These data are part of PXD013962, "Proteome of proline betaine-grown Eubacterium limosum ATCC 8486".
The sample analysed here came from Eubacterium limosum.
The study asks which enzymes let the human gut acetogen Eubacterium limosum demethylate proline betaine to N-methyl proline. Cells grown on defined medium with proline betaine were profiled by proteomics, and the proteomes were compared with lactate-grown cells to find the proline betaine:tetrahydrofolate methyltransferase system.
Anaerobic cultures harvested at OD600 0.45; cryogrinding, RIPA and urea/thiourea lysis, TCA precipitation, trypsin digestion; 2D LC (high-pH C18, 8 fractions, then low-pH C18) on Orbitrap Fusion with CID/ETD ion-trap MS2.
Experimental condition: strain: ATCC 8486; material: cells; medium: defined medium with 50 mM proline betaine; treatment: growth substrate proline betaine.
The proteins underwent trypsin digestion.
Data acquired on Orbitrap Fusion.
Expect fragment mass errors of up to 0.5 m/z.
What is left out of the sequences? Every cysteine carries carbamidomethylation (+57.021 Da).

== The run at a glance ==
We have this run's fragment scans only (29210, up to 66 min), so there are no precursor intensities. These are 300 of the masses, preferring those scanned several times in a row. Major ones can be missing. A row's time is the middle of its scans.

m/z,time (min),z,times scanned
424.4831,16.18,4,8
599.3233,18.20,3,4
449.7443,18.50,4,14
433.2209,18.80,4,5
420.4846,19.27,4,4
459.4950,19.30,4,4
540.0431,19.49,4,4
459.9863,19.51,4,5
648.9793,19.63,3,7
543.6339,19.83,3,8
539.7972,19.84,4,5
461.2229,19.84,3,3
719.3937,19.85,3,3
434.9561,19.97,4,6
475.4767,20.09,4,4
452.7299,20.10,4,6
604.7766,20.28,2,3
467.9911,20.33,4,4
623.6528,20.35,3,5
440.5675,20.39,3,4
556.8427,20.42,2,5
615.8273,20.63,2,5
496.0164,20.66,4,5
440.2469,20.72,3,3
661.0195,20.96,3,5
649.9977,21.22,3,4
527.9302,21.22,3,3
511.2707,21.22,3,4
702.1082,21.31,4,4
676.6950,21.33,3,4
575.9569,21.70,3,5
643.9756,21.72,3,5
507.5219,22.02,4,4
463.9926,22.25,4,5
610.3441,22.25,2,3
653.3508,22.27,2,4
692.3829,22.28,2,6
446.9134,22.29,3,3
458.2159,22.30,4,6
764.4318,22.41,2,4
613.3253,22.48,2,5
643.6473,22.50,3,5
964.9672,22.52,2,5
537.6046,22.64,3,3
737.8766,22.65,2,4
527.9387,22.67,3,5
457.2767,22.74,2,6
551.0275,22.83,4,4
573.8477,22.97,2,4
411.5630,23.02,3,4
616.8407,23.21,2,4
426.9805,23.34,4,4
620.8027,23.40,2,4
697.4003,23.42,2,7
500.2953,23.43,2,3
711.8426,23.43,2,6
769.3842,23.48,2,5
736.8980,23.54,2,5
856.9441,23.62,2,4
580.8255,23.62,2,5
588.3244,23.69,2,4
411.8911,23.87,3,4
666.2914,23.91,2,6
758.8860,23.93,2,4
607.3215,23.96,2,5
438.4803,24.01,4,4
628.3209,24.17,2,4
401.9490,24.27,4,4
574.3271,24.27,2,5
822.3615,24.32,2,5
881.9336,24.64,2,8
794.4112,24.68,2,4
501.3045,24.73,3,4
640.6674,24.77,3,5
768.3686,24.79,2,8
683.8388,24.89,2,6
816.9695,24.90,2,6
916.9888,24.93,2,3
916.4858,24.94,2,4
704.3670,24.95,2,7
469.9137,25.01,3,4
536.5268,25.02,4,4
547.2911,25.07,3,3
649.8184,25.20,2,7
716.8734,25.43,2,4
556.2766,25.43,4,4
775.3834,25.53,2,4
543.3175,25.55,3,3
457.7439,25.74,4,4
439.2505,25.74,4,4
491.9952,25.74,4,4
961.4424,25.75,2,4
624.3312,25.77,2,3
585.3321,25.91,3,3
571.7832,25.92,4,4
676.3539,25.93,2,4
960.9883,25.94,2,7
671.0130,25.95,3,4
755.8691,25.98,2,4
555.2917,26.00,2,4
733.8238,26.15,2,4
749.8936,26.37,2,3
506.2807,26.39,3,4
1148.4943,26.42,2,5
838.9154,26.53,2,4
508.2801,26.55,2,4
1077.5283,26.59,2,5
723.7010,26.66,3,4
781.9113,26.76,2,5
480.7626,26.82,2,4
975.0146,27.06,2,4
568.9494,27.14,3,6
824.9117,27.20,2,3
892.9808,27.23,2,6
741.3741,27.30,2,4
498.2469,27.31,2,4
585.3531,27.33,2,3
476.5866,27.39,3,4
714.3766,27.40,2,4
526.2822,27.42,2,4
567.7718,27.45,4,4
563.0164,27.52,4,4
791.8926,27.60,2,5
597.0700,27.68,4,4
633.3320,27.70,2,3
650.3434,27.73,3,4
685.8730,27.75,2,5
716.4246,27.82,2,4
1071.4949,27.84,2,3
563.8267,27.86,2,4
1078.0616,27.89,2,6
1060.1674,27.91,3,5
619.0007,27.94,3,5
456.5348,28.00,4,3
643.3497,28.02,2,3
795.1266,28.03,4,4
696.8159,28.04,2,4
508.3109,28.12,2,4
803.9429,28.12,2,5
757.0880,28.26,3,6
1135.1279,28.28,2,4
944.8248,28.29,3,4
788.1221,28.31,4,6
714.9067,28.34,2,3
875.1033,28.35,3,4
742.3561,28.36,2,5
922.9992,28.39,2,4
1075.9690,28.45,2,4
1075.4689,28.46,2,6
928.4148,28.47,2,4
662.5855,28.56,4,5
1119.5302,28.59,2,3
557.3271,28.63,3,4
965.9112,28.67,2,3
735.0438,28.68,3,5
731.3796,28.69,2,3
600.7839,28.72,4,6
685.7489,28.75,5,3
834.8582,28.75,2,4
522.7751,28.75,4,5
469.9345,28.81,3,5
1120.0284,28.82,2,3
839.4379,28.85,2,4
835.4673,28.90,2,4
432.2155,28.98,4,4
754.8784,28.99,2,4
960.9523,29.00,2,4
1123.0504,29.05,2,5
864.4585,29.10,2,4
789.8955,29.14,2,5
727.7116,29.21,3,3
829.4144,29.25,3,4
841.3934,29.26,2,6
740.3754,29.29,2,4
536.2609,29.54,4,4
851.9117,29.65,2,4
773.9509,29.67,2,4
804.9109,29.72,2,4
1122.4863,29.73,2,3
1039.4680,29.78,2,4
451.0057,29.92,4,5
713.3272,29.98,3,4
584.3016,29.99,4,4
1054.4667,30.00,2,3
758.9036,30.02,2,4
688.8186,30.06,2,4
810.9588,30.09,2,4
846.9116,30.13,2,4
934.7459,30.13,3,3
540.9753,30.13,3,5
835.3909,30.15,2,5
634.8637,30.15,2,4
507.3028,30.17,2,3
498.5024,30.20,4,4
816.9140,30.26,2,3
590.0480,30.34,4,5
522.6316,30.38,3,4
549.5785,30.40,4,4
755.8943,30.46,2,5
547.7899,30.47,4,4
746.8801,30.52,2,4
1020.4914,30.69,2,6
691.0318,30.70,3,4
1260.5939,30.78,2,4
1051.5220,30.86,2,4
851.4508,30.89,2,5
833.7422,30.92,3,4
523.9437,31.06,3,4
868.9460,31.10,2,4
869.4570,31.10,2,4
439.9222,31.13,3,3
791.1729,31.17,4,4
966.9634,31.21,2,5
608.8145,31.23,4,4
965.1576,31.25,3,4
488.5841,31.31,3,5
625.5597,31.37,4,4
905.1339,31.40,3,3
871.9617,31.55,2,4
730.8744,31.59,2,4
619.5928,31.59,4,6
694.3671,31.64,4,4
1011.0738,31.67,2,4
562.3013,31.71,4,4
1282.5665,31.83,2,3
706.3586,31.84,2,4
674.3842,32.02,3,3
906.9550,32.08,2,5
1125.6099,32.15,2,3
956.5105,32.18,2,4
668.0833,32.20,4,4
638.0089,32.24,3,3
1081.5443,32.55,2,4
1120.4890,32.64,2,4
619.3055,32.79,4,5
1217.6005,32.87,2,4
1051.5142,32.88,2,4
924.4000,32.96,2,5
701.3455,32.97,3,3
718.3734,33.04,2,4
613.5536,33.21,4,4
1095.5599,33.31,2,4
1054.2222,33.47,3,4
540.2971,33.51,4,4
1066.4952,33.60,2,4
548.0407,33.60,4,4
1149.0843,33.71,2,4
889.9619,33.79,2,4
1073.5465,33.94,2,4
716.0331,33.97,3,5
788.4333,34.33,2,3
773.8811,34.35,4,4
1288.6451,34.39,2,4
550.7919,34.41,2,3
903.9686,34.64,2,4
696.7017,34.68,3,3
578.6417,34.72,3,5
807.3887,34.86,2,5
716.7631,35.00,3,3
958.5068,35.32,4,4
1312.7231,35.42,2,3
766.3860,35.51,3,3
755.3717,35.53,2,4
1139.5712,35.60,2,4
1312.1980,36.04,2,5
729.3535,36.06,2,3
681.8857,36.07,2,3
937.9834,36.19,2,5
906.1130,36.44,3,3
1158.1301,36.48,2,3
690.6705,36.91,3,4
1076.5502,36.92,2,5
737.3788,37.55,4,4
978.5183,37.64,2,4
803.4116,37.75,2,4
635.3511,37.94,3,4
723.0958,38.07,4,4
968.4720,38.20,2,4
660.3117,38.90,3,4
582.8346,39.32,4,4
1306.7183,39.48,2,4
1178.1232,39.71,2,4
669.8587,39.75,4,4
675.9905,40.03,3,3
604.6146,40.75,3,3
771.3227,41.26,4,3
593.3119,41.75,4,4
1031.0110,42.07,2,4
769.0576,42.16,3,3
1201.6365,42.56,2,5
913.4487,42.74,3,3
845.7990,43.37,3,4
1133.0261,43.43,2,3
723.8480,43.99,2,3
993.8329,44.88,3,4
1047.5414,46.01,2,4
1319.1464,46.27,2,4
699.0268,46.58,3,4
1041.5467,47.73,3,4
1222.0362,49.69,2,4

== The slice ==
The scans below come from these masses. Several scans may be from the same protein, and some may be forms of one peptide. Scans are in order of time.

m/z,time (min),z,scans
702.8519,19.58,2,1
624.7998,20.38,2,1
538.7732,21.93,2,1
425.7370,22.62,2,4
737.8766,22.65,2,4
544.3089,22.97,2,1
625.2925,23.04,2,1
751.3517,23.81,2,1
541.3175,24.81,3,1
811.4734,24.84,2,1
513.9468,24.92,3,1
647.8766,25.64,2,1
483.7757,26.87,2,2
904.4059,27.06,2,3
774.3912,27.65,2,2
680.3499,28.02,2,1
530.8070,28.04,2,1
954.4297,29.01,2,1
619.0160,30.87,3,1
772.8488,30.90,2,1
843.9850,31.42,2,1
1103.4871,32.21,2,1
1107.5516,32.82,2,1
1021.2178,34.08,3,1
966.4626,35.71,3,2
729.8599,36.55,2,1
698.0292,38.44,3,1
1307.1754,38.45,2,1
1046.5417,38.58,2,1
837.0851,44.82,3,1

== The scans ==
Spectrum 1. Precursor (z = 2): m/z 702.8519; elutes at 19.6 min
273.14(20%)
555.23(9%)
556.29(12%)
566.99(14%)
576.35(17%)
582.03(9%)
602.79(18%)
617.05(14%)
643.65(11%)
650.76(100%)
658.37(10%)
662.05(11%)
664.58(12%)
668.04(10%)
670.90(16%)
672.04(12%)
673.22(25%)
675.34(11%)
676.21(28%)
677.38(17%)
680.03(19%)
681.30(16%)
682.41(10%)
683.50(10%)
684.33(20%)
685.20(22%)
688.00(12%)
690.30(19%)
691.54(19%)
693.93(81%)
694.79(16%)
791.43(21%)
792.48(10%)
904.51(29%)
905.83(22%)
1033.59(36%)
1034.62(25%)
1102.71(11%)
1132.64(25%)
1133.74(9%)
Marked peaks: 690.30 [y5], 791.43 [y6 +T], 904.51 [y7 +I], 1033.59 [y8 +E], 1132.64 [y9 +V], 566.99 [y9 2+], 273.14 [b3 +NSA], 693.93 [parent-H2O 2+], 792.48 [y6 isotope], 1034.62 [y8 isotope], 1133.74 [y9 isotope]
Possible peptides: {"NSAVEITEEEKR": "99%"}
Source protein: ATP-dependent helicase/nuclease subunit A (addA, A0ABT5UPG0)

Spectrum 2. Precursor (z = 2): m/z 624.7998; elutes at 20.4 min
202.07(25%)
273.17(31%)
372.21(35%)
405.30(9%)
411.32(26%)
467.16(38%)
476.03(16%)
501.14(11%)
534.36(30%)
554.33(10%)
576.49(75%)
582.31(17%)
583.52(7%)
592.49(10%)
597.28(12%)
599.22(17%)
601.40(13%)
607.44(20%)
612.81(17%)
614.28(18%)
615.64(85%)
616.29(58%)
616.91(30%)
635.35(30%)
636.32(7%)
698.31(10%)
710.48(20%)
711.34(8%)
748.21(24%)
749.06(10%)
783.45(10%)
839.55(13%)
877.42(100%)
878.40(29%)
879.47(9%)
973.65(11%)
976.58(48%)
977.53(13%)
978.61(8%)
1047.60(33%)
Relative to scan 1, this peptide measures about 156.10 Da lighter. Recurring here: that scan's b3. Moved by the same mass: that scan's y5 to 534.36 (y4 here), y6 to 635.35 (y5 here), y8 to 877.42 (y7 here), y9 to 976.58 (y8 here).
Marked peaks: 405.30 [y3 +EEK], 534.36 [y4 +E], 635.35 [y5 +T], 877.42 [y7 +EI], 976.58 [y8 +V], 1047.60 [y9 +A], 202.07 [b2 +NS], 273.17 [b3 +A], 372.21 [b4 +V], 501.14 [b5 +E], 614.28 [b6 +I], 597.28 [b6-NH3], 698.31 [b7-NH3], 615.64 [parent-H2O 2+], 636.32 [y5 isotope], 878.40 [y7 isotope], 977.53 [y8 isotope]
Possible peptides: {"NSAVEITEEEK": "99%"}
Source protein: ATP-dependent helicase/nuclease subunit A (addA, A0ABT5UPG0)

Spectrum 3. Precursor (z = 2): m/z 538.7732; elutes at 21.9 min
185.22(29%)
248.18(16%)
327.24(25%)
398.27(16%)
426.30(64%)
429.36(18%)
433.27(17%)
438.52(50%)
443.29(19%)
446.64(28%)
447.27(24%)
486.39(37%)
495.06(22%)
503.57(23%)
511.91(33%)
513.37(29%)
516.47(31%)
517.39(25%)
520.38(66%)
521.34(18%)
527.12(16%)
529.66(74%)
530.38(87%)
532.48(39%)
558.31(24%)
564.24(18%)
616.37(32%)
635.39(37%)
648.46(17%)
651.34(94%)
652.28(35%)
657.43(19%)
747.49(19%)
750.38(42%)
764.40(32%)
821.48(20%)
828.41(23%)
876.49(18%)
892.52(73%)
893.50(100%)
Marked peaks: 433.27 [y3 +EER], 564.24 [y4 +M], 651.34 [y5 +S], 750.38 [y6 +V], 821.48 [y7 +A], 892.52 [y8 +A], 503.57 [y9 2+ +I], 185.22 [b2 +AI], 327.24 [b4 +AA], 426.30 [b5 +V], 513.37 [b6 +S], 529.66 [parent-H2O 2+], 652.28 [y5 isotope]
Possible peptides: {"AIAAVSMEER": "99%"}
Source protein: Uncharacterized protein (B2M23_20595, A0AAC9QYG4)

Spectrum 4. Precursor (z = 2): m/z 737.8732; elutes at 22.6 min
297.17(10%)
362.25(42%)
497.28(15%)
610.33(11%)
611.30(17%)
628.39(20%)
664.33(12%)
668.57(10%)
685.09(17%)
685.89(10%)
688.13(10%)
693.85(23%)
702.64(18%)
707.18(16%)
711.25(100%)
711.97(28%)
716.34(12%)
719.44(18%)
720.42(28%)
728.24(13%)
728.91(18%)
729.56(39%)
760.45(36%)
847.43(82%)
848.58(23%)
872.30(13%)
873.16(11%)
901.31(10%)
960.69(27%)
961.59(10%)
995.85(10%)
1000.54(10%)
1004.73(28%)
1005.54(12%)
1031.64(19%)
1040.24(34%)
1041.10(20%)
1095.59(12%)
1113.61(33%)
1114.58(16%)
Marked peaks: 362.25 [y3 +SQK], 760.45 [y7], 847.43 [y8 +S], 960.69 [y9 +I], 1031.64 [y10 +A], 628.39 [b6], 901.31 [b9 +SGE], 1000.54 [b10 +V], 1113.61 [b11 +I], 297.17 [b3-H2O], 497.28 [b5-H2O], 610.33 [b6-H2O], 611.30 [b6-NH3], 1095.59 [b11-H2O], 728.91 [parent-H2O 2+], 848.58 [y8 isotope], 961.59 [y9 isotope], 1114.58 [b11 isotope]
Possible peptides: {"EANEAISGEVISQK": "99%"}
Source protein: 5-bromo-4-chloroindolyl phosphate hydrolysis protein (B2M23_10600, A0AAC9QYV4)

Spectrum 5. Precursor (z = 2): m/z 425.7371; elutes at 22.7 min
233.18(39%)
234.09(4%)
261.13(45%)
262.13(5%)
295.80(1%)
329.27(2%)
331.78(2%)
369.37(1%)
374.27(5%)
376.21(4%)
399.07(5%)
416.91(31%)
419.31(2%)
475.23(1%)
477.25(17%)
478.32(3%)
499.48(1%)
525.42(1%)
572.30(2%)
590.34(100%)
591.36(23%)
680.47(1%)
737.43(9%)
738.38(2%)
Marked peaks: 590.34 [y6], 737.43 [y7 +F], 261.13 [b2 +IF], 233.18 [a2], 416.91 [parent-H2O 2+], 591.36 [y6 isotope], 738.38 [y7 isotope]
Possible peptides: {"IFASIDGK": "95%"}
Source protein: NADH dehydrogenase (B2M23_06195, A0AAC9W1Z3)

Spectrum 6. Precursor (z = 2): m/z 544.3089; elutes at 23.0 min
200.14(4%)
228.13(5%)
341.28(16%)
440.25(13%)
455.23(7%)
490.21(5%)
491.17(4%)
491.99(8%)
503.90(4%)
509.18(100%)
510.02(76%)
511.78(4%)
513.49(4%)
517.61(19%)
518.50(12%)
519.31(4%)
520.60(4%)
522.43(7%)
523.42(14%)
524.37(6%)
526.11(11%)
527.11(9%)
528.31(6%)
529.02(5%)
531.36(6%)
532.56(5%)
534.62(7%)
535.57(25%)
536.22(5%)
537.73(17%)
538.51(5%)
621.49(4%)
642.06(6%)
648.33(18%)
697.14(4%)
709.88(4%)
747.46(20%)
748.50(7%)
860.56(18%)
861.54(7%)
Marked peaks: 490.21 [y6], 648.33 [y8 +SA], 747.46 [y9 +V], 860.56 [y10 +L], 228.13 [b2 +NL], 341.28 [b3 +L], 440.25 [b4 +V], 509.18 [b5-H2O], 200.14 [a2], 535.57 [parent-H2O 2+], 748.50 [y9 isotope], 861.54 [y10 isotope]
Possible peptides: {"NLLVSAAAGSGK": "90%"}
Source protein: ATP-dependent helicase/nuclease subunit A (addA, A0ABT5UPG0)

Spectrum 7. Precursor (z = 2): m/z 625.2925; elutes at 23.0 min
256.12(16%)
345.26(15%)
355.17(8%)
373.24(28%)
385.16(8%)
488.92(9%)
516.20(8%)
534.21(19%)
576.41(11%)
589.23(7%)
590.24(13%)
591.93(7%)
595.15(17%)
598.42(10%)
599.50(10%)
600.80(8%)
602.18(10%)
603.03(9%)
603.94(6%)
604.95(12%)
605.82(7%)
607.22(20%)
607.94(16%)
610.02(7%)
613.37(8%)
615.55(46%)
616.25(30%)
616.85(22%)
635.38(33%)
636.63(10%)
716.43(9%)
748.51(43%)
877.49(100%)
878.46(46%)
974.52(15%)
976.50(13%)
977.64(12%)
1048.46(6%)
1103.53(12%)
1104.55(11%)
Against scan 2, the neutral mass is about 0.99 Da heavier. Recurring here: scan 2's y4, y5, y7 and y8.
Marked peaks: 534.21 [y4], 635.38 [y5 +T], 748.51 [y6 +I], 877.49 [y7 +E], 976.50 [y8 +V], 488.92 [y8 2+], 373.24 [b4], 615.55 [b6 +EI], 716.43 [b7 +T], 974.52 [b9 +EE], 1103.53 [b10 +E], 516.20 [y4-H2O], 256.12 [b3-H2O], 355.17 [b4-H2O], 598.42 [b6-NH3], 345.26 [a4], 616.25 [parent-H2O 2+], 878.46 [y7 isotope], 1104.55 [b10 isotope]
Possible peptides: {"N(deam)SAVEITEEEK": "90%"}
Source protein: ATP-dependent helicase/nuclease subunit A (addA, A0ABT5UPG0)

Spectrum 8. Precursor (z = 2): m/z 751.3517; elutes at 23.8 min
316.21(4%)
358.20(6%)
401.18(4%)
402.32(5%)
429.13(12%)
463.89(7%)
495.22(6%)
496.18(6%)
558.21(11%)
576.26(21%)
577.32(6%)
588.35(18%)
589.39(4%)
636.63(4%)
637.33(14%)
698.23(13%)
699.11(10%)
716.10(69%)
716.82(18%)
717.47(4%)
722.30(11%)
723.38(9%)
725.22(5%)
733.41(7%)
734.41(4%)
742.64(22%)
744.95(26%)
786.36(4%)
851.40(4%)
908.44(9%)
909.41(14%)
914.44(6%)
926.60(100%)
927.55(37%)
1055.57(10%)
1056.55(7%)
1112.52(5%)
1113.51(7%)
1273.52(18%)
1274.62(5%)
Marked peaks: 402.32 [y3 +NIR], 588.35 [y5 +GE], 926.60 [y8 +PIQ], 463.89 [y8 2+], 1055.57 [y9 +E], 576.26 [b5], 786.36 [b7 +PI], 914.44 [b8 +Q], 908.44 [y8-H2O], 358.20 [b3-H2O], 429.13 [b4-H2O], 558.21 [b5-H2O], 742.64 [parent-H2O 2+], 577.32 [b5 isotope], 589.39 [y5 isotope], 927.55 [y8 isotope], 1056.55 [y9 isotope]
Possible peptides: {"EMDAEPIQGENIR": "90%"}
Source protein: 5-bromo-4-chloroindolyl phosphate hydrolysis protein (B2M23_10600, A0AAC9QYV4)

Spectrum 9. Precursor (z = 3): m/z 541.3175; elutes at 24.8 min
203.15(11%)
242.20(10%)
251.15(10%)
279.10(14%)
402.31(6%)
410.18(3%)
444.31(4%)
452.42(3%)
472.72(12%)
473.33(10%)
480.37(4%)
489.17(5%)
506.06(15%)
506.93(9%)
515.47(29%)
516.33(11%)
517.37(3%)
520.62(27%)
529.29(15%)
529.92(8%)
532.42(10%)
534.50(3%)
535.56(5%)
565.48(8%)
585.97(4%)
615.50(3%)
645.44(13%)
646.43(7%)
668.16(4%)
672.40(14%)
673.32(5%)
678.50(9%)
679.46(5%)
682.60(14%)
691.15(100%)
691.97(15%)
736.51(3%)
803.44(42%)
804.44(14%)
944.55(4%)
Marked peaks: 402.31 [y3 +NLR], 516.33 [y4 +N], 645.44 [y5 +E], 444.31 [y8 2+ +GGQ], 944.55 [y9 +G], 472.72 [y9 2+], 529.29 [y10 2+ +I], 585.97 [y11 2+ +I], 691.15 [y13 2+ +PL], 242.20 [b2 +IK], 452.42 [b4 +PL], 565.48 [b5 +I], 678.50 [b6 +I], 668.16 [b13 2+], 480.37 [b10-H2O 2+], 535.56 [parent-H2O 3+], 517.37 [y4 isotope], 646.43 [y5 isotope], 679.46 [b6 isotope]
Possible peptides: {"IKPLIIGGGQENNLR": "99%"}
Source protein: cysteine desulfurase (PTZ04_11895, A0ABT5UPT0)

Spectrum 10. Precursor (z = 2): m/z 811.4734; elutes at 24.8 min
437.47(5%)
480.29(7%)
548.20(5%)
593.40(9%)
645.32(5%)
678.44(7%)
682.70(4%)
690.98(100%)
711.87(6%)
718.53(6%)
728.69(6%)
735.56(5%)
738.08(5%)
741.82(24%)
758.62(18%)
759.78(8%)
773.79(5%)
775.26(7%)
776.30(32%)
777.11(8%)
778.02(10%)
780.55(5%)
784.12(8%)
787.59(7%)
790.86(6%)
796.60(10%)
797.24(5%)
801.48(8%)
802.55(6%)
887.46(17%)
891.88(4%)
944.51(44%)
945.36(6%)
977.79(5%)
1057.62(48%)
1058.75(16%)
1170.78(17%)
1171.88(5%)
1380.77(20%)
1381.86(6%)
The same neutral mass as scan 9, in a different charge state and at about the same time. Shared peaks include that scan's b6, y5, y9 and y13 2+.
Marked peaks: 645.32 [y5], 887.46 [y8 +GGQ], 944.51 [y9 +G], 1057.62 [y10 +I], 1170.78 [y11 +I], 1380.77 [y13 +PL], 690.98 [y13 2+], 678.44 [b6], 735.56 [b7 +G], 977.79 [b10 +GGQ], 718.53 [b7-NH3], 945.36 [y9 isotope], 1058.75 [y10 isotope], 1171.88 [y11 isotope], 1381.86 [y13 isotope]
Possible peptides: {"IKPLIIGGGQENNLR": "99%"}
Source protein: cysteine desulfurase (PTZ04_11895, A0ABT5UPT0)

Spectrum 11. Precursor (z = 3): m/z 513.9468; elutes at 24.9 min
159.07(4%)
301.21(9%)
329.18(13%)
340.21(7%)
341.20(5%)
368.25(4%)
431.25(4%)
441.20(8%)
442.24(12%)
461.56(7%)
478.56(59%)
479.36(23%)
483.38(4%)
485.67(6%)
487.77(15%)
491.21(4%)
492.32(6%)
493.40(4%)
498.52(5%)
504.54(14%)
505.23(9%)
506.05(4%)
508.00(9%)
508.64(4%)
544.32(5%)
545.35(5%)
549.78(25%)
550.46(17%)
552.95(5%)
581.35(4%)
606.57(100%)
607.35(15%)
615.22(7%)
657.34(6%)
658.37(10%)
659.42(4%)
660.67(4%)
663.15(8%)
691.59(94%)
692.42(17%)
Marked peaks: 581.35 [y5], 549.78 [y12 2+], 606.57 [y13 2+ +I], 663.15 [y14 2+ +I], 691.59 [y15 2+ +G], 159.07 [b2 +SA], 329.18 [b4 +GI], 442.24 [b5 +I], 301.21 [a4], 508.00 [parent-H2O 3+]
Possible peptides: {"SAGIIGAGGAGFPTHVK": "90%"}
Source protein: NADH dehydrogenase (B2M23_06195, A0AAC9W1Z3)

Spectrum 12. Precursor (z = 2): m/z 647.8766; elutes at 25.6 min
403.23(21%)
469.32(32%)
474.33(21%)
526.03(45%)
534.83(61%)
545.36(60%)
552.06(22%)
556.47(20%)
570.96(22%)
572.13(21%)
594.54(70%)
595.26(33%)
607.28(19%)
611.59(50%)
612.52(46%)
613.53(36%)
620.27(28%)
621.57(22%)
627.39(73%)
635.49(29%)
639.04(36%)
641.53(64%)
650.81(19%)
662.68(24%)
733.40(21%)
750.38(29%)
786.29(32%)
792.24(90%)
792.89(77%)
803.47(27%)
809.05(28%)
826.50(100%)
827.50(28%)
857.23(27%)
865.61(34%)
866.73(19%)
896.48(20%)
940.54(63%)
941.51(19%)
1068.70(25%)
Marked peaks: 403.23 [y3 +EVR], 474.33 [y4 +A], 545.36 [y5 +A], 826.50 [y8 +PAI], 940.54 [y9 +N], 1068.70 [y10 +Q], 534.83 [y10 2+], 469.32 [b4], 750.38 [b7 +PAI], 620.27 [b6-NH3], 733.40 [b7-NH3], 803.47 [b8-H2O], 639.04 [parent-H2O 2+], 827.50 [y8 isotope], 941.51 [y9 isotope]
Possible peptides: {"ILQNPAIAAEVR": "99%"}
Source protein: ATP-dependent helicase/nuclease subunit A (addA, A0ABT5UPG0)

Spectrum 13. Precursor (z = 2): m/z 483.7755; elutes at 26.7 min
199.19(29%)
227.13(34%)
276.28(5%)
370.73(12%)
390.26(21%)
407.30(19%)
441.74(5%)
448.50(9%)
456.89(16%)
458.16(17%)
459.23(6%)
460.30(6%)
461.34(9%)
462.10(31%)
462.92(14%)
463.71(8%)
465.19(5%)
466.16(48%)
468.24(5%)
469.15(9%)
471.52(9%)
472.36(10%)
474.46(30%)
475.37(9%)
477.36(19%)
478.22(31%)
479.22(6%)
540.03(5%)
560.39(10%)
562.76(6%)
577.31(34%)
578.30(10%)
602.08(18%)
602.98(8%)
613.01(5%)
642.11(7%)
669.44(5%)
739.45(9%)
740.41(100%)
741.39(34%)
Marked peaks: 276.28 [y2 +TR], 407.30 [y3 +M], 478.22 [y4 +A], 577.31 [y5 +V], 740.41 [y6 +Y], 370.73 [y6 2+], 227.13 [b2 +LL], 390.26 [b3 +Y], 560.39 [b5 +VA], 199.19 [a2], 479.22 [y4 isotope], 578.30 [y5 isotope], 741.39 [y6 isotope]
Possible peptides: {"LLYVAMTR": "99%"}
Source protein: ATP-dependent helicase/nuclease subunit A (addA, A0ABT5UPG0)

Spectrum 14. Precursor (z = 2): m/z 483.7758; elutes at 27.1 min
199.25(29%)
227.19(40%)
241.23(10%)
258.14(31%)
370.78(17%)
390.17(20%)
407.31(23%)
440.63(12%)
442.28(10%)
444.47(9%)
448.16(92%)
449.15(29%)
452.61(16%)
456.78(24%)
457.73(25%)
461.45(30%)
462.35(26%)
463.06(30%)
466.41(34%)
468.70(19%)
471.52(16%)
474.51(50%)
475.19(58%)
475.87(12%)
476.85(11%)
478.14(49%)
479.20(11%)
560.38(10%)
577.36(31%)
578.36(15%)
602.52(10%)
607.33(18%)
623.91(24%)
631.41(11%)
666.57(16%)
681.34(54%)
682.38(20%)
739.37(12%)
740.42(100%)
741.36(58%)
The same precursor as scan 13 and at about the same time. Recurring here: scan 13's b2, b3, b5, y3, y4, y5, y6 and y6 2+.
Marked peaks: 407.31 [y3 +MTR], 478.14 [y4 +A], 577.36 [y5 +V], 740.42 [y6 +Y], 370.78 [y6 2+], 227.19 [b2 +LL], 390.17 [b3 +Y], 560.38 [b5 +VA], 199.25 [a2], 475.19 [parent-H2O 2+], 479.20 [y4 isotope], 578.36 [y5 isotope], 741.36 [y6 isotope]
Possible peptides: {"LLYVAMTR": "99%"}
Source protein: ATP-dependent helicase/nuclease subunit A (addA, A0ABT5UPG0)

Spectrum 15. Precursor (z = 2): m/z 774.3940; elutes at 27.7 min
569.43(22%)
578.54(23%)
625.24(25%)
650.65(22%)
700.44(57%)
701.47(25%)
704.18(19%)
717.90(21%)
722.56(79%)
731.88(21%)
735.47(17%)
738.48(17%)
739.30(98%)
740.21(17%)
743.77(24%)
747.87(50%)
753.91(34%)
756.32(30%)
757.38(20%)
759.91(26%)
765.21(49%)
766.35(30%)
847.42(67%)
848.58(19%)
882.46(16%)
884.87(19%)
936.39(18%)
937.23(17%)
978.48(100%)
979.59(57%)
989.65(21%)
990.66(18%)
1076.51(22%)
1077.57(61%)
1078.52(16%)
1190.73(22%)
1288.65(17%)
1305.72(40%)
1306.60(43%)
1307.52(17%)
Marked peaks: 847.42 [y7], 978.48 [y8 +M], 1077.57 [y9 +V], 1190.73 [y10 +L], 1305.72 [y11 +D], 569.43 [b5], 1288.65 [y11-NH3], 700.44 [y6 or b6], 765.21 [parent-H2O 2+], 848.58 [y7 isotope], 979.59 [y8 isotope], 1078.52 [y9 isotope]
Possible peptides: {"LKDLVMFYSSSEK isolated at M+1": "90%"}

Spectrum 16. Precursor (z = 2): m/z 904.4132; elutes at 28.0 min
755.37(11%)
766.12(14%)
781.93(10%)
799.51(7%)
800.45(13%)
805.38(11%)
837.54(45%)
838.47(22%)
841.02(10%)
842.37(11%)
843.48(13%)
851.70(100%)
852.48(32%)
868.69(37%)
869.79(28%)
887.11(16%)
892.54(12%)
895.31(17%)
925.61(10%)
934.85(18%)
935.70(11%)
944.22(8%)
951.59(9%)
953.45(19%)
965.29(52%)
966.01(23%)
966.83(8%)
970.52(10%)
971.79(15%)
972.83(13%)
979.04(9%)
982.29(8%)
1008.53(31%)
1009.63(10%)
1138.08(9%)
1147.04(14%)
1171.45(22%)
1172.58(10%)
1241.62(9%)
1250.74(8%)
Marked peaks: 837.54 [y7], 951.59 [y8 +N], 1008.53 [y9 +G], 1171.45 [y10 +Y], 766.12 [y13 2+ +TEE], 799.51 [b6], 970.52 [b8 +GN], 1241.62 [b11 +PSS], 953.45 [b8-NH3], 1009.63 [y9 isotope], 1172.58 [y10 isotope]
Possible peptides: {"YLTEEYGNPSSLYDR isolated at M+1": "90%"}
Source protein: cysteine desulfurase (PTZ04_11895, A0ABT5UPT0)

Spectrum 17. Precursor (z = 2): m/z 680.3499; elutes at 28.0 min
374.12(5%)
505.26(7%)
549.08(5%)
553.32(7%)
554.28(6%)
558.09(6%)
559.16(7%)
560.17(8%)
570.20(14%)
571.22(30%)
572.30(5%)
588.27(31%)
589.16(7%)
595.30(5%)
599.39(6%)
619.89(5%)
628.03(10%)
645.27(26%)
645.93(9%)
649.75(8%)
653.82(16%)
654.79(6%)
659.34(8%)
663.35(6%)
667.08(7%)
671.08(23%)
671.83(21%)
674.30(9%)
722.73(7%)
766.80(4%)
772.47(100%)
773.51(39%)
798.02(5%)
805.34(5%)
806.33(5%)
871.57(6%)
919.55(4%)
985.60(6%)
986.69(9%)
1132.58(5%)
Marked peaks: 374.12 [y4], 505.26 [y5 +M], 772.47 [y8 +PGI], 871.57 [y9 +V], 985.60 [y10 +N], 588.27 [b6], 628.03 [y13-H2O 2+], 570.20 [b6-H2O], 571.22 [b6-NH3], 671.08 [parent-H2O 2+], 572.30 [b6-NH3 isotope], 589.16 [b6 isotope], 773.51 [y8 isotope]
Possible peptides: {"SGTENVPGIMGLGK": "90%"}
Source protein: cysteine desulfurase (PTZ04_11895, A0ABT5UPT0)

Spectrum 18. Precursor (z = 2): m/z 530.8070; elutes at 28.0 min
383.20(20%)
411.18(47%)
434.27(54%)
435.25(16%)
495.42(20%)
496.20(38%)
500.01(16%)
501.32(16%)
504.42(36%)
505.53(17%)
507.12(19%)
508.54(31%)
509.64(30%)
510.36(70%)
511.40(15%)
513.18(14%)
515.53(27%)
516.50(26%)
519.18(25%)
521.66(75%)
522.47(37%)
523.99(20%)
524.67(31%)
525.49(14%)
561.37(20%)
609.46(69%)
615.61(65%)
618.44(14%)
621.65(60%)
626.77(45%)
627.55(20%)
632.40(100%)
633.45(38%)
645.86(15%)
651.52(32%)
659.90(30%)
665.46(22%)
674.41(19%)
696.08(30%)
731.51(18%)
Marked peaks: 434.27 [y4], 632.40 [y6 +VV], 731.51 [y7 +V], 411.18 [b4-H2O], 521.66 [parent-H2O 2+], 435.25 [y4 isotope], 633.45 [y6 isotope]
Possible peptides: {"ESLVVVGMVK": "90%"}
Source protein: ATP-dependent helicase/nuclease subunit A (addA, A0ABT5UPG0)

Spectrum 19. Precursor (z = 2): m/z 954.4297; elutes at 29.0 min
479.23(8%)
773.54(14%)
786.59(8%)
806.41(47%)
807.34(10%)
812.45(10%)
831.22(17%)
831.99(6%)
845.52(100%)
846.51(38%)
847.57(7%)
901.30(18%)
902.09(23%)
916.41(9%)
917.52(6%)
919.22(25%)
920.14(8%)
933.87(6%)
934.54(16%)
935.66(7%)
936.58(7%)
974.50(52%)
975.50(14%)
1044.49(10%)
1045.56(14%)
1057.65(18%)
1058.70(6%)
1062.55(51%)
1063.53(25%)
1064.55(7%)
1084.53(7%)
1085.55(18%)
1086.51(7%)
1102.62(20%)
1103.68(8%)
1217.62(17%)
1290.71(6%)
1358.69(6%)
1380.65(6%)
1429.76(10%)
Marked peaks: 479.23 [y4], 974.50 [y9], 1217.62 [y11 +DQ], 1380.65 [y12 +Y], 934.54 [b8], 1429.76 [b13], 916.41 [b8-H2O], 806.41 [y7 or b7], 1085.55 [b10-NH3 or y10-NH3], 1102.62 [y10 or b10], 935.66 [b8 isotope], 975.50 [y9 isotope]
Possible peptides: {"LGLDEYDQPAPMVDCGK": "90%"}
Source protein: NADH dehydrogenase (B2M23_06195, A0AAC9W1Z3)

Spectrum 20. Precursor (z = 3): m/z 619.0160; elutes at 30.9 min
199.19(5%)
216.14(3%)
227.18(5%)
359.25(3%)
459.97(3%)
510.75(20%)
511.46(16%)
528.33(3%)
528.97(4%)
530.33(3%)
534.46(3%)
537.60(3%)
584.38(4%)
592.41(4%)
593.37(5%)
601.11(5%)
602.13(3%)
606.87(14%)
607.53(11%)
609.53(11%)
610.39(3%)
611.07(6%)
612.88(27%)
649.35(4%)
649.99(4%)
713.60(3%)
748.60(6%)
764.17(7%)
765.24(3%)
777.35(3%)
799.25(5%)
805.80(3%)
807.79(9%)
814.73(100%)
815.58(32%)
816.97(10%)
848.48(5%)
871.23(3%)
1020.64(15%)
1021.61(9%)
Marked peaks: 528.33 [y9 2+], 649.35 [y11 2+ +IE], 713.60 [y12 2+ +Q], 764.17 [y13 2+ +T], 814.73 [y14 2+ +T], 871.23 [y15 2+ +I], 227.18 [b2 +II], 199.19 [a2], 612.88 [parent-H2O 3+]
Possible peptides: {"IITTQIEHPSVLEVFK isolated at M+1": "99%"}
Source protein: cysteine desulfurase (PTZ04_11895, A0ABT5UPT0)

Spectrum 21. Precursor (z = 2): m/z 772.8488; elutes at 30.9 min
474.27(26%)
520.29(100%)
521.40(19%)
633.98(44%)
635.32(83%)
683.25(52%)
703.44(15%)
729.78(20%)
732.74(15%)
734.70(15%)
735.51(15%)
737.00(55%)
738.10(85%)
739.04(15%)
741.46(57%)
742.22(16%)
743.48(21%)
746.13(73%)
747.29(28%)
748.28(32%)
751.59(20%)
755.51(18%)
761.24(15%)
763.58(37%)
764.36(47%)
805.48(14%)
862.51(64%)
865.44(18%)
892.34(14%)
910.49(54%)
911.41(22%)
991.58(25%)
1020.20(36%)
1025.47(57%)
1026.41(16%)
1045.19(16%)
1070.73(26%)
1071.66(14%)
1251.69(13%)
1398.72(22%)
Marked peaks: 520.29 [y4], 635.32 [y5 +D], 748.28 [y6 +I], 805.48 [y7 +G], 862.51 [y8 +G], 991.58 [y9 +E], 633.98 [y11 2+ +FQ], 683.25 [b5], 910.49 [b8 +GGI], 1025.47 [b9 +D], 1251.69 [b11 +PE], 1398.72 [b12 +F], 892.34 [b8-H2O], 763.58 [parent-H2O 2+], 521.40 [y4 isotope], 911.41 [b8 isotope], 1026.41 [b9 isotope]
Possible peptides: {"DYFQEGGIDPEFK": "99%"}
Source protein: ATP-dependent helicase/nuclease subunit A (addA, A0ABT5UPG0)

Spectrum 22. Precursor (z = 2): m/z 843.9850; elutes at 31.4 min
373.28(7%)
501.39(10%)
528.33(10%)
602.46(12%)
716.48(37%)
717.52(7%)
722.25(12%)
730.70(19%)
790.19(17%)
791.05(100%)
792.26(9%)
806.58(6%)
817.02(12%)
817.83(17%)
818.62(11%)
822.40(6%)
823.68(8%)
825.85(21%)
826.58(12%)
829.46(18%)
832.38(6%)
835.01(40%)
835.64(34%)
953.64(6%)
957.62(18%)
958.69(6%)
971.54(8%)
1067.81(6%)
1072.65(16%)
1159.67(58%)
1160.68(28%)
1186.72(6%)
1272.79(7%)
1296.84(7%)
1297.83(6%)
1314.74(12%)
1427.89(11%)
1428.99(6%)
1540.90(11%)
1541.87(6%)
Marked peaks: 373.28 [y3 +IIK], 501.39 [y4 +Q], 602.46 [y5 +T], 716.48 [y6 +N], 829.46 [y7 +L], 957.62 [y8 +Q], 1072.65 [y9 +D], 1159.67 [y10 +S], 1272.79 [y11 +L], 528.33 [b5], 971.54 [b9], 1186.72 [b11 +NT], 1314.74 [b12 +Q], 1427.89 [b13 +I], 1540.90 [b14 +I], 953.64 [b9-H2O], 1067.81 [b10-H2O], 1296.84 [b12-H2O], 835.01 [parent-H2O 2+], 717.52 [y6 isotope], 958.69 [y8 isotope], 1160.68 [y10 isotope], 1428.99 [b13 isotope], 1541.87 [b14 isotope]
Possible peptides: {"LLSTLSDQLNTQIIK": "99%"}
Source protein: Uncharacterized protein (B2M23_20595, A0AAC9QYG4)

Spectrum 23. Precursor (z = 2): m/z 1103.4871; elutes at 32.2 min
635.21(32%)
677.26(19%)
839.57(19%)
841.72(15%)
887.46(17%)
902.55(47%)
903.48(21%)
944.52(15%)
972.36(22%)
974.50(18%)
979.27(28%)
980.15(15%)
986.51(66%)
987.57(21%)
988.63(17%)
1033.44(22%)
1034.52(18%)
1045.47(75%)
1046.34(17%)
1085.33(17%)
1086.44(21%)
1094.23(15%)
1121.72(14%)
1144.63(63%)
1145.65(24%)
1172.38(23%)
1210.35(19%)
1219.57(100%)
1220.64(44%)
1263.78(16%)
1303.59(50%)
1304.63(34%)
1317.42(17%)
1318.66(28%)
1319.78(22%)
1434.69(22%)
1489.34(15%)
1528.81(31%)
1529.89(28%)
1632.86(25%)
Marked peaks: 635.21 [y5], 902.55 [y8 +PAV], 1033.44 [y9 +M], 1219.57 [y11 +GE], 1318.66 [y12 +V], 1528.81 [y14 +PI], 677.26 [b6], 887.46 [b8 +PI], 986.51 [b9 +V], 1303.59 [b12 +GEM], 1094.23 [parent-H2O 2+], 903.48 [y8 isotope], 987.57 [b9 isotope], 1034.52 [y9 isotope], 1220.64 [y11 isotope], 1304.63 [b12 isotope], 1319.78 [y12 isotope], 1529.89 [y14 isotope]
Possible peptides: {"TDEDTDPIVGEMPAVEMEAR isolated at M+1": "90%"}
Source protein: ATP-dependent helicase/nuclease subunit A (addA, A0ABT5UPG0)

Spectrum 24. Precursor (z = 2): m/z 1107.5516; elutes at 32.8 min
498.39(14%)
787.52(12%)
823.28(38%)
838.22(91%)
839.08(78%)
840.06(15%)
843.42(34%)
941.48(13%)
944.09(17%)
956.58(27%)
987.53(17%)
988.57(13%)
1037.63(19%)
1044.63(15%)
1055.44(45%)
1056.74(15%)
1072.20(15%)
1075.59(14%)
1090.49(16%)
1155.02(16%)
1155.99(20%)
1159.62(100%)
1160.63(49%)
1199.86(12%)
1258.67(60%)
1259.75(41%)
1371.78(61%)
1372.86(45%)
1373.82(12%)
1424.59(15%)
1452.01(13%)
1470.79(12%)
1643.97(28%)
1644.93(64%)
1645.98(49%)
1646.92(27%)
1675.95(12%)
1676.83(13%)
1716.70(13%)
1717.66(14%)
Marked peaks: 498.39 [y4], 787.52 [y6 +CE], 987.53 [y8 +AE], 1044.63 [y9 +G], 1159.62 [y10 +N(deam)], 1258.67 [y11 +V], 1371.78 [y12 +I], 1470.79 [y13 +V], 843.42 [b8], 956.58 [b9 +I], 1716.70 [b16], 1037.63 [b10-H2O], 988.57 [y8 isotope], 1160.63 [y10 isotope], 1259.75 [y11 isotope], 1372.86 [y12 isotope], 1717.66 [b16 isotope]
Possible peptides: {"IDAEVDTVIVN(deam)GAECEPLLR": "90%"}
Source protein: NADH dehydrogenase (B2M23_06195, A0AAC9W1Z3)

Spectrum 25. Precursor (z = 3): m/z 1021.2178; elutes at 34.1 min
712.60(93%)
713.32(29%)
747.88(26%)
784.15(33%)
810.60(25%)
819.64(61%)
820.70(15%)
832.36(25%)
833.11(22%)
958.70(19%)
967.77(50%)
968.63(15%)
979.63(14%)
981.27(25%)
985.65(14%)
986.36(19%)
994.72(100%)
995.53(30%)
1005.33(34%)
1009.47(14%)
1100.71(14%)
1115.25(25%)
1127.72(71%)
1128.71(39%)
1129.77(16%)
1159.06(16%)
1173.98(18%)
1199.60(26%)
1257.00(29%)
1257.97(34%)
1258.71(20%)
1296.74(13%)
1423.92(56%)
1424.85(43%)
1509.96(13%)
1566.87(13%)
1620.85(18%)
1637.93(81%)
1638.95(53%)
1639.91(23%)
Marked peaks: 832.36 [y8], 1127.72 [y11 +PVV], 1423.92 [y14 +PAQ], 712.60 [y14 2+], 747.88 [y15 2+ +A], 1509.96 [b13], 1566.87 [b14 +G], 784.15 [b14 2+], 1637.93 [b15 +A], 967.77 [b18 2+ +PAQ], 1115.25 [b21 2+ +PVV], 1159.06 [b22 2+ +S], 810.60 [b15-H2O 2+], 958.70 [b18-H2O 2+], 819.64 [b15 2+ or b7], 1128.71 [y11 isotope], 1424.85 [y14 isotope], 1638.95 [b15 isotope]
Possible peptides: {"QFTEVTIQLAQHIGAPAQPVVSVGDVVEK isolated at M+1": "90%"}
Source protein: NADH dehydrogenase (B2M23_06195, A0AAC9W1Z3)

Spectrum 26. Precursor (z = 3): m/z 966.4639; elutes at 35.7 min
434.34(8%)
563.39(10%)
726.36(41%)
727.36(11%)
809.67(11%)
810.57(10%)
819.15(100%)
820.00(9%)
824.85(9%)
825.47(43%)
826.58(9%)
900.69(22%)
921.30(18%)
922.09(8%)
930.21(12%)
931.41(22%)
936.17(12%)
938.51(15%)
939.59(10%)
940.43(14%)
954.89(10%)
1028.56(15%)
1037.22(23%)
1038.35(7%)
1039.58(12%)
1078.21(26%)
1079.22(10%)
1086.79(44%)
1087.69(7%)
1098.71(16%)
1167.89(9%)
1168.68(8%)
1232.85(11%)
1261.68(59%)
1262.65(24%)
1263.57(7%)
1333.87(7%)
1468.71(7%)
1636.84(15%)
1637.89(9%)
Marked peaks: 434.34 [y4], 563.39 [y5 +E], 726.36 [y6 +Y], 825.47 [y7 +V], 938.51 [y8 +L], 1039.58 [y9 +T], 1636.84 [y15], 819.15 [y15 2+], 900.69 [y16 2+ +Y], 1098.71 [b9], 1261.68 [b10 +Y], 930.21 [b16 2+], 1037.22 [b18 2+ +TL], 1086.79 [b19 2+ +V], 1232.85 [b21 2+ +YE], 1333.87 [b23 2+ +TT], 727.36 [y6 isotope], 826.58 [y7 isotope], 939.59 [y8 isotope], 1262.65 [b10 isotope], 1637.89 [y15 isotope]
Possible peptides: {"IDLHIMNNFYPAGDEQTLVYETTGR": "99%"}
Source protein: NADH dehydrogenase (B2M23_06195, A0AAC9W1Z3)

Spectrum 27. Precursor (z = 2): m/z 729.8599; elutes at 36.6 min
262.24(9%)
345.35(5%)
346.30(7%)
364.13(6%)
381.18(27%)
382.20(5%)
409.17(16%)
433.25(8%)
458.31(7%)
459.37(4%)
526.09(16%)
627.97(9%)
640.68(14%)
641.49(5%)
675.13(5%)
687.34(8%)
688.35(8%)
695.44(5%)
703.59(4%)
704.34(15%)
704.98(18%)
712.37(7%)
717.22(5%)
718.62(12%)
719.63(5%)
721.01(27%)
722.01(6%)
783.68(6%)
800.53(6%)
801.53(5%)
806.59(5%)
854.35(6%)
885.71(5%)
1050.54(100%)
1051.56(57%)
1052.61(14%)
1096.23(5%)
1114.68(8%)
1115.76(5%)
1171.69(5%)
Marked peaks: 346.30 [y3 +AQK], 433.25 [y4 +S], 1050.54 [y9], 526.09 [y9 2+], 627.97 [y11 2+ +GF], 262.24 [b3 +GFG], 409.17 [b4 +F], 381.18 [a4], 721.01 [parent-H2O 2+], 1051.56 [y9 isotope]
Possible peptides: {"GFGFPFMEISAQK": "99%"}
Source protein: Ferrous iron transport protein B (B2M23_14185, A0AAC9QVY9)

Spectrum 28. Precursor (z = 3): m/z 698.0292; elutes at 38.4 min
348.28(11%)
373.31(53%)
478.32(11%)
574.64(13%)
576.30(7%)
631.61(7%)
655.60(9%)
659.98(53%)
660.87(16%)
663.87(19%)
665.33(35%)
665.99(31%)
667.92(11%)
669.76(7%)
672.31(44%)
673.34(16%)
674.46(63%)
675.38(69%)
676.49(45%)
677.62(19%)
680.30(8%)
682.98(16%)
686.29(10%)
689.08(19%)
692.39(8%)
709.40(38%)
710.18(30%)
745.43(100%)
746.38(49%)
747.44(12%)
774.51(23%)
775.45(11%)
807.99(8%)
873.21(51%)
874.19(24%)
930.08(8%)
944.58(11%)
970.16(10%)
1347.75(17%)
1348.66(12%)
Marked peaks: 478.32 [y4], 745.43 [y7 +PGI], 373.31 [y7 2+], 574.64 [y11 2+], 631.61 [y12 2+ +L], 659.98 [y13 2+ +G], 709.40 [y14 2+ +V], 873.21 [y17 2+ +PMV], 348.28 [b3 +SFI], 576.30 [b5 +PM], 675.38 [b6 +V], 774.51 [b7 +V], 944.58 [b9 +GL], 1347.75 [b13], 674.46 [b13 2+], 807.99 [b16 2+ +PGI], 665.33 [b13-H2O 2+], 692.39 [parent-H2O 3+], 746.38 [y7 isotope], 775.45 [b7 isotope], 1348.66 [b13 isotope]
Possible peptides: {"SFIPMVVGLGCSVPGIMATR": "90%"}
Source protein: Ferrous iron transport protein B (B2M23_14185, A0AAC9QVY9)

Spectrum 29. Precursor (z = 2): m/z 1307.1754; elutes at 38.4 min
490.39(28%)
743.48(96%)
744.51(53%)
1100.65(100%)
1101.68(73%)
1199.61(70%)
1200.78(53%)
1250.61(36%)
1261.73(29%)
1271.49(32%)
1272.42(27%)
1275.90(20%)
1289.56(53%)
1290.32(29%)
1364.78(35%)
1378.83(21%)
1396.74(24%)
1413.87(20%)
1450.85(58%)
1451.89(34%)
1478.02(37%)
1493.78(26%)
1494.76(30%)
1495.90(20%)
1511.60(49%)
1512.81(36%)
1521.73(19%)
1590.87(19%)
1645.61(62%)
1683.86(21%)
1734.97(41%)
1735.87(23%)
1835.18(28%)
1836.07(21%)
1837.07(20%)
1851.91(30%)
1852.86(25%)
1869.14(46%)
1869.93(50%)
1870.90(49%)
Marked peaks: 490.39 [y4], 743.48 [y7 +PGV], 1100.65 [y10 +GNW], 1199.61 [y11 +V], 1590.87 [y14 +N(deam)LY], 1734.97 [y16 +GS], 1250.61 [b12], 1413.87 [b13 +Y], 1683.86 [b16 +VGN], 1396.74 [b13-NH3], 1494.76 [b14-H2O], 1851.91 [b17-H2O], 744.51 [y7 isotope], 1101.68 [y10 isotope], 1200.78 [y11 isotope], 1495.90 [b14-H2O isotope], 1735.87 [y16 isotope], 1852.86 [b17-H2O isotope]
Possible peptides: {"TTLFNSLTGSN(deam)LYVGNWPGVTIEK isolated at M+1": "90%"}
Source protein: Ferrous iron transport protein B (B2M23_14185, A0AAC9QVY9)

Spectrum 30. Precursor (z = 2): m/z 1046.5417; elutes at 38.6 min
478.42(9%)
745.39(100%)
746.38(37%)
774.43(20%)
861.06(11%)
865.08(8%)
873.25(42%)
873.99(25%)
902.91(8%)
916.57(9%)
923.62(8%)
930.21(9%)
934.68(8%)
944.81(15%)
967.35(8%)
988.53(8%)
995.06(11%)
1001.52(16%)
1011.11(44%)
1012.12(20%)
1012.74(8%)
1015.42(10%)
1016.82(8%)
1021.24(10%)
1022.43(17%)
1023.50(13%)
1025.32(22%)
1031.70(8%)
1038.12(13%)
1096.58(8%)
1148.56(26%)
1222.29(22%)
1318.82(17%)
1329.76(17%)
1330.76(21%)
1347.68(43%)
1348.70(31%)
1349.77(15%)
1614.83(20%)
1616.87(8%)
The same neutral mass as scan 28, at another charge and at about the same time. Shared peaks include scan 28's b7, b13, y4, y7 and y17 2+.
Marked peaks: 478.42 [y4], 745.39 [y7 +PGI], 1148.56 [y11], 1318.82 [y13 +GL], 873.25 [y17 2+], 774.43 [b7], 1001.52 [b10 +GLG], 1347.68 [b13 +CSV], 1614.83 [b16 +PGI], 1329.76 [b13-H2O], 916.57 [a9], 746.38 [y7 isotope], 1348.70 [b13 isotope]
Possible peptides: {"SFIPMVVGLGCSVPGIMATR": "90%"}
Source protein: Ferrous iron transport protein B (B2M23_14185, A0AAC9QVY9)

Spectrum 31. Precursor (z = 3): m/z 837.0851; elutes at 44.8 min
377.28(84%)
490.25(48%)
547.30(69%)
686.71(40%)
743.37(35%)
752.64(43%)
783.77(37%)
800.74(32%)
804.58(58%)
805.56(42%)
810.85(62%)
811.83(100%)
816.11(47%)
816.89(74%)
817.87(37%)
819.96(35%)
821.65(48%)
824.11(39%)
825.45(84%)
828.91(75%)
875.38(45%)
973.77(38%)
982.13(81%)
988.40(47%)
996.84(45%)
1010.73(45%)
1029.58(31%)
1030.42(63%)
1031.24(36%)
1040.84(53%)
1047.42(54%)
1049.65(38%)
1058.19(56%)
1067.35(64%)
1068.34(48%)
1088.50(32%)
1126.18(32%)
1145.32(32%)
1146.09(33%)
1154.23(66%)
Marked peaks: 377.28 [y3 +TEK], 490.25 [y4 +L], 547.30 [y5 +G], 875.38 [y8 +AQE], 988.40 [y9 +L], 996.84 [y18 2+], 1154.23 [y21 2+ +DIS], 1047.42 [b10], 982.13 [b18 2+], 1010.73 [b19 2+ +G]
Possible peptides: {"AMDISTDITVLETMLAQEGLTEK": "90%"}
Source protein: 5-bromo-4-chloroindolyl phosphate hydrolysis protein (B2M23_10600, A0AAC9QYV4)

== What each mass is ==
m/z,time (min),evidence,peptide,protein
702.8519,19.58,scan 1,NSAVEITEEEKR,addA
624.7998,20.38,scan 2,NSAVEITEEEK,addA
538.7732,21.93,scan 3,AIAAVSMEER,Uncharacterized protein (A0AAC9QYG4)
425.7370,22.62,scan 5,IFASIDGK,NADH dehydrogenase (A0AAC9W1Z3)
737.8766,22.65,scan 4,EANEAISGEVISQK,5-bromo-4-chloroindolyl phosphate hydrolysis protein (A0AAC9QYV4)
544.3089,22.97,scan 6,NLLVSAAAGSGK,addA
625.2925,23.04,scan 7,N(deam)SAVEITEEEK,addA
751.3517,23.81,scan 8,EMDAEPIQGENIR,5-bromo-4-chloroindolyl phosphate hydrolysis protein (A0AAC9QYV4)
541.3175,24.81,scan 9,IKPLIIGGGQENNLR,cysteine desulfurase (A0ABT5UPT0)
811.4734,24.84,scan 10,IKPLIIGGGQENNLR,cysteine desulfurase (A0ABT5UPT0)
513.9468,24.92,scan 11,SAGIIGAGGAGFPTHVK,NADH dehydrogenase (A0AAC9W1Z3)
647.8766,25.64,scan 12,ILQNPAIAAEVR,addA
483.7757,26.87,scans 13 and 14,LLYVAMTR,addA
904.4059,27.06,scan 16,YLTEEYGNPSSLYDR isolated at M+1,cysteine desulfurase (A0ABT5UPT0)
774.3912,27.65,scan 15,LKDLVMFYSSSEK isolated at M+1,-
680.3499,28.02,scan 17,SGTENVPGIMGLGK,cysteine desulfurase (A0ABT5UPT0)
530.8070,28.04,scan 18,ESLVVVGMVK,addA
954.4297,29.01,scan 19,LGLDEYDQPAPMVDCGK,NADH dehydrogenase (A0AAC9W1Z3)
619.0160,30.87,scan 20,IITTQIEHPSVLEVFK isolated at M+1,cysteine desulfurase (A0ABT5UPT0)
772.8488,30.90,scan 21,DYFQEGGIDPEFK,addA
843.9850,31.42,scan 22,LLSTLSDQLNTQIIK,Uncharacterized protein (A0AAC9QYG4)
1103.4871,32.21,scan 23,TDEDTDPIVGEMPAVEMEAR isolated at M+1,addA
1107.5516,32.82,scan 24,IDAEVDTVIVN(deam)GAECEPLLR,NADH dehydrogenase (A0AAC9W1Z3)
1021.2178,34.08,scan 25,QFTEVTIQLAQHIGAPAQPVVSVGDVVEK isolated at M+1,NADH dehydrogenase (A0AAC9W1Z3)
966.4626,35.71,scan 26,IDLHIMNNFYPAGDEQTLVYETTGR,NADH dehydrogenase (A0AAC9W1Z3)
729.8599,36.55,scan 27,GFGFPFMEISAQK,Ferrous iron transport protein B (A0AAC9QVY9)
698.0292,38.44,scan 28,SFIPMVVGLGCSVPGIMATR,Ferrous iron transport protein B (A0AAC9QVY9)
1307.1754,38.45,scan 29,TTLFNSLTGSN(deam)LYVGNWPGVTIEK isolated at M+1,Ferrous iron transport protein B (A0AAC9QVY9)
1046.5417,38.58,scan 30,SFIPMVVGLGCSVPGIMATR,Ferrous iron transport protein B (A0AAC9QVY9)
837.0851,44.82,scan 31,AMDISTDITVLETMLAQEGLTEK,5-bromo-4-chloroindolyl phosphate hydrolysis protein (A0AAC9QYV4)

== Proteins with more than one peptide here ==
- Scans 1, 2, 6, 7, 12, 13, 14, 18, 21 and 23: 8 peptides of ATP-dependent helicase/nuclease subunit A (addA, A0ABT5UPG0). These scans cover residues 17-28, 110-122, 370-381, 512-531, 841-848, 851-860 and 895-906 of its 1190 residues.
- Scans 3 and 22: 2 peptides of Uncharacterized protein (B2M23_20595, A0AAC9QYG4). These scans cover residues 171-180 and 251-265 of its 306 residues.
- Scans 4, 8 and 31: 3 peptides of 5-bromo-4-chloroindolyl phosphate hydrolysis protein (B2M23_10600, A0AAC9QYV4). These scans cover residues 279-292, 337-349 and 378-400 of its 407 residues.
- Scans 5, 11, 19, 24, 25 and 26: 6 peptides of NADH dehydrogenase (B2M23_06195, A0AAC9W1Z3). These scans cover residues 11-47, 101-125, 360-405 and 421-428 of its 441 residues.
- Scans 9, 10, 16, 17 and 20: 4 peptides of cysteine desulfurase (PTZ04_11895, A0ABT5UPT0). These scans cover residues 27-41, 95-110 and 224-252 of its 388 residues.
- Scans 27, 28, 29 and 30: 3 peptides of Ferrous iron transport protein B (B2M23_14185, A0AAC9QVY9). These scans cover residues 16-39, 135-147 and 403-422 of its 676 residues.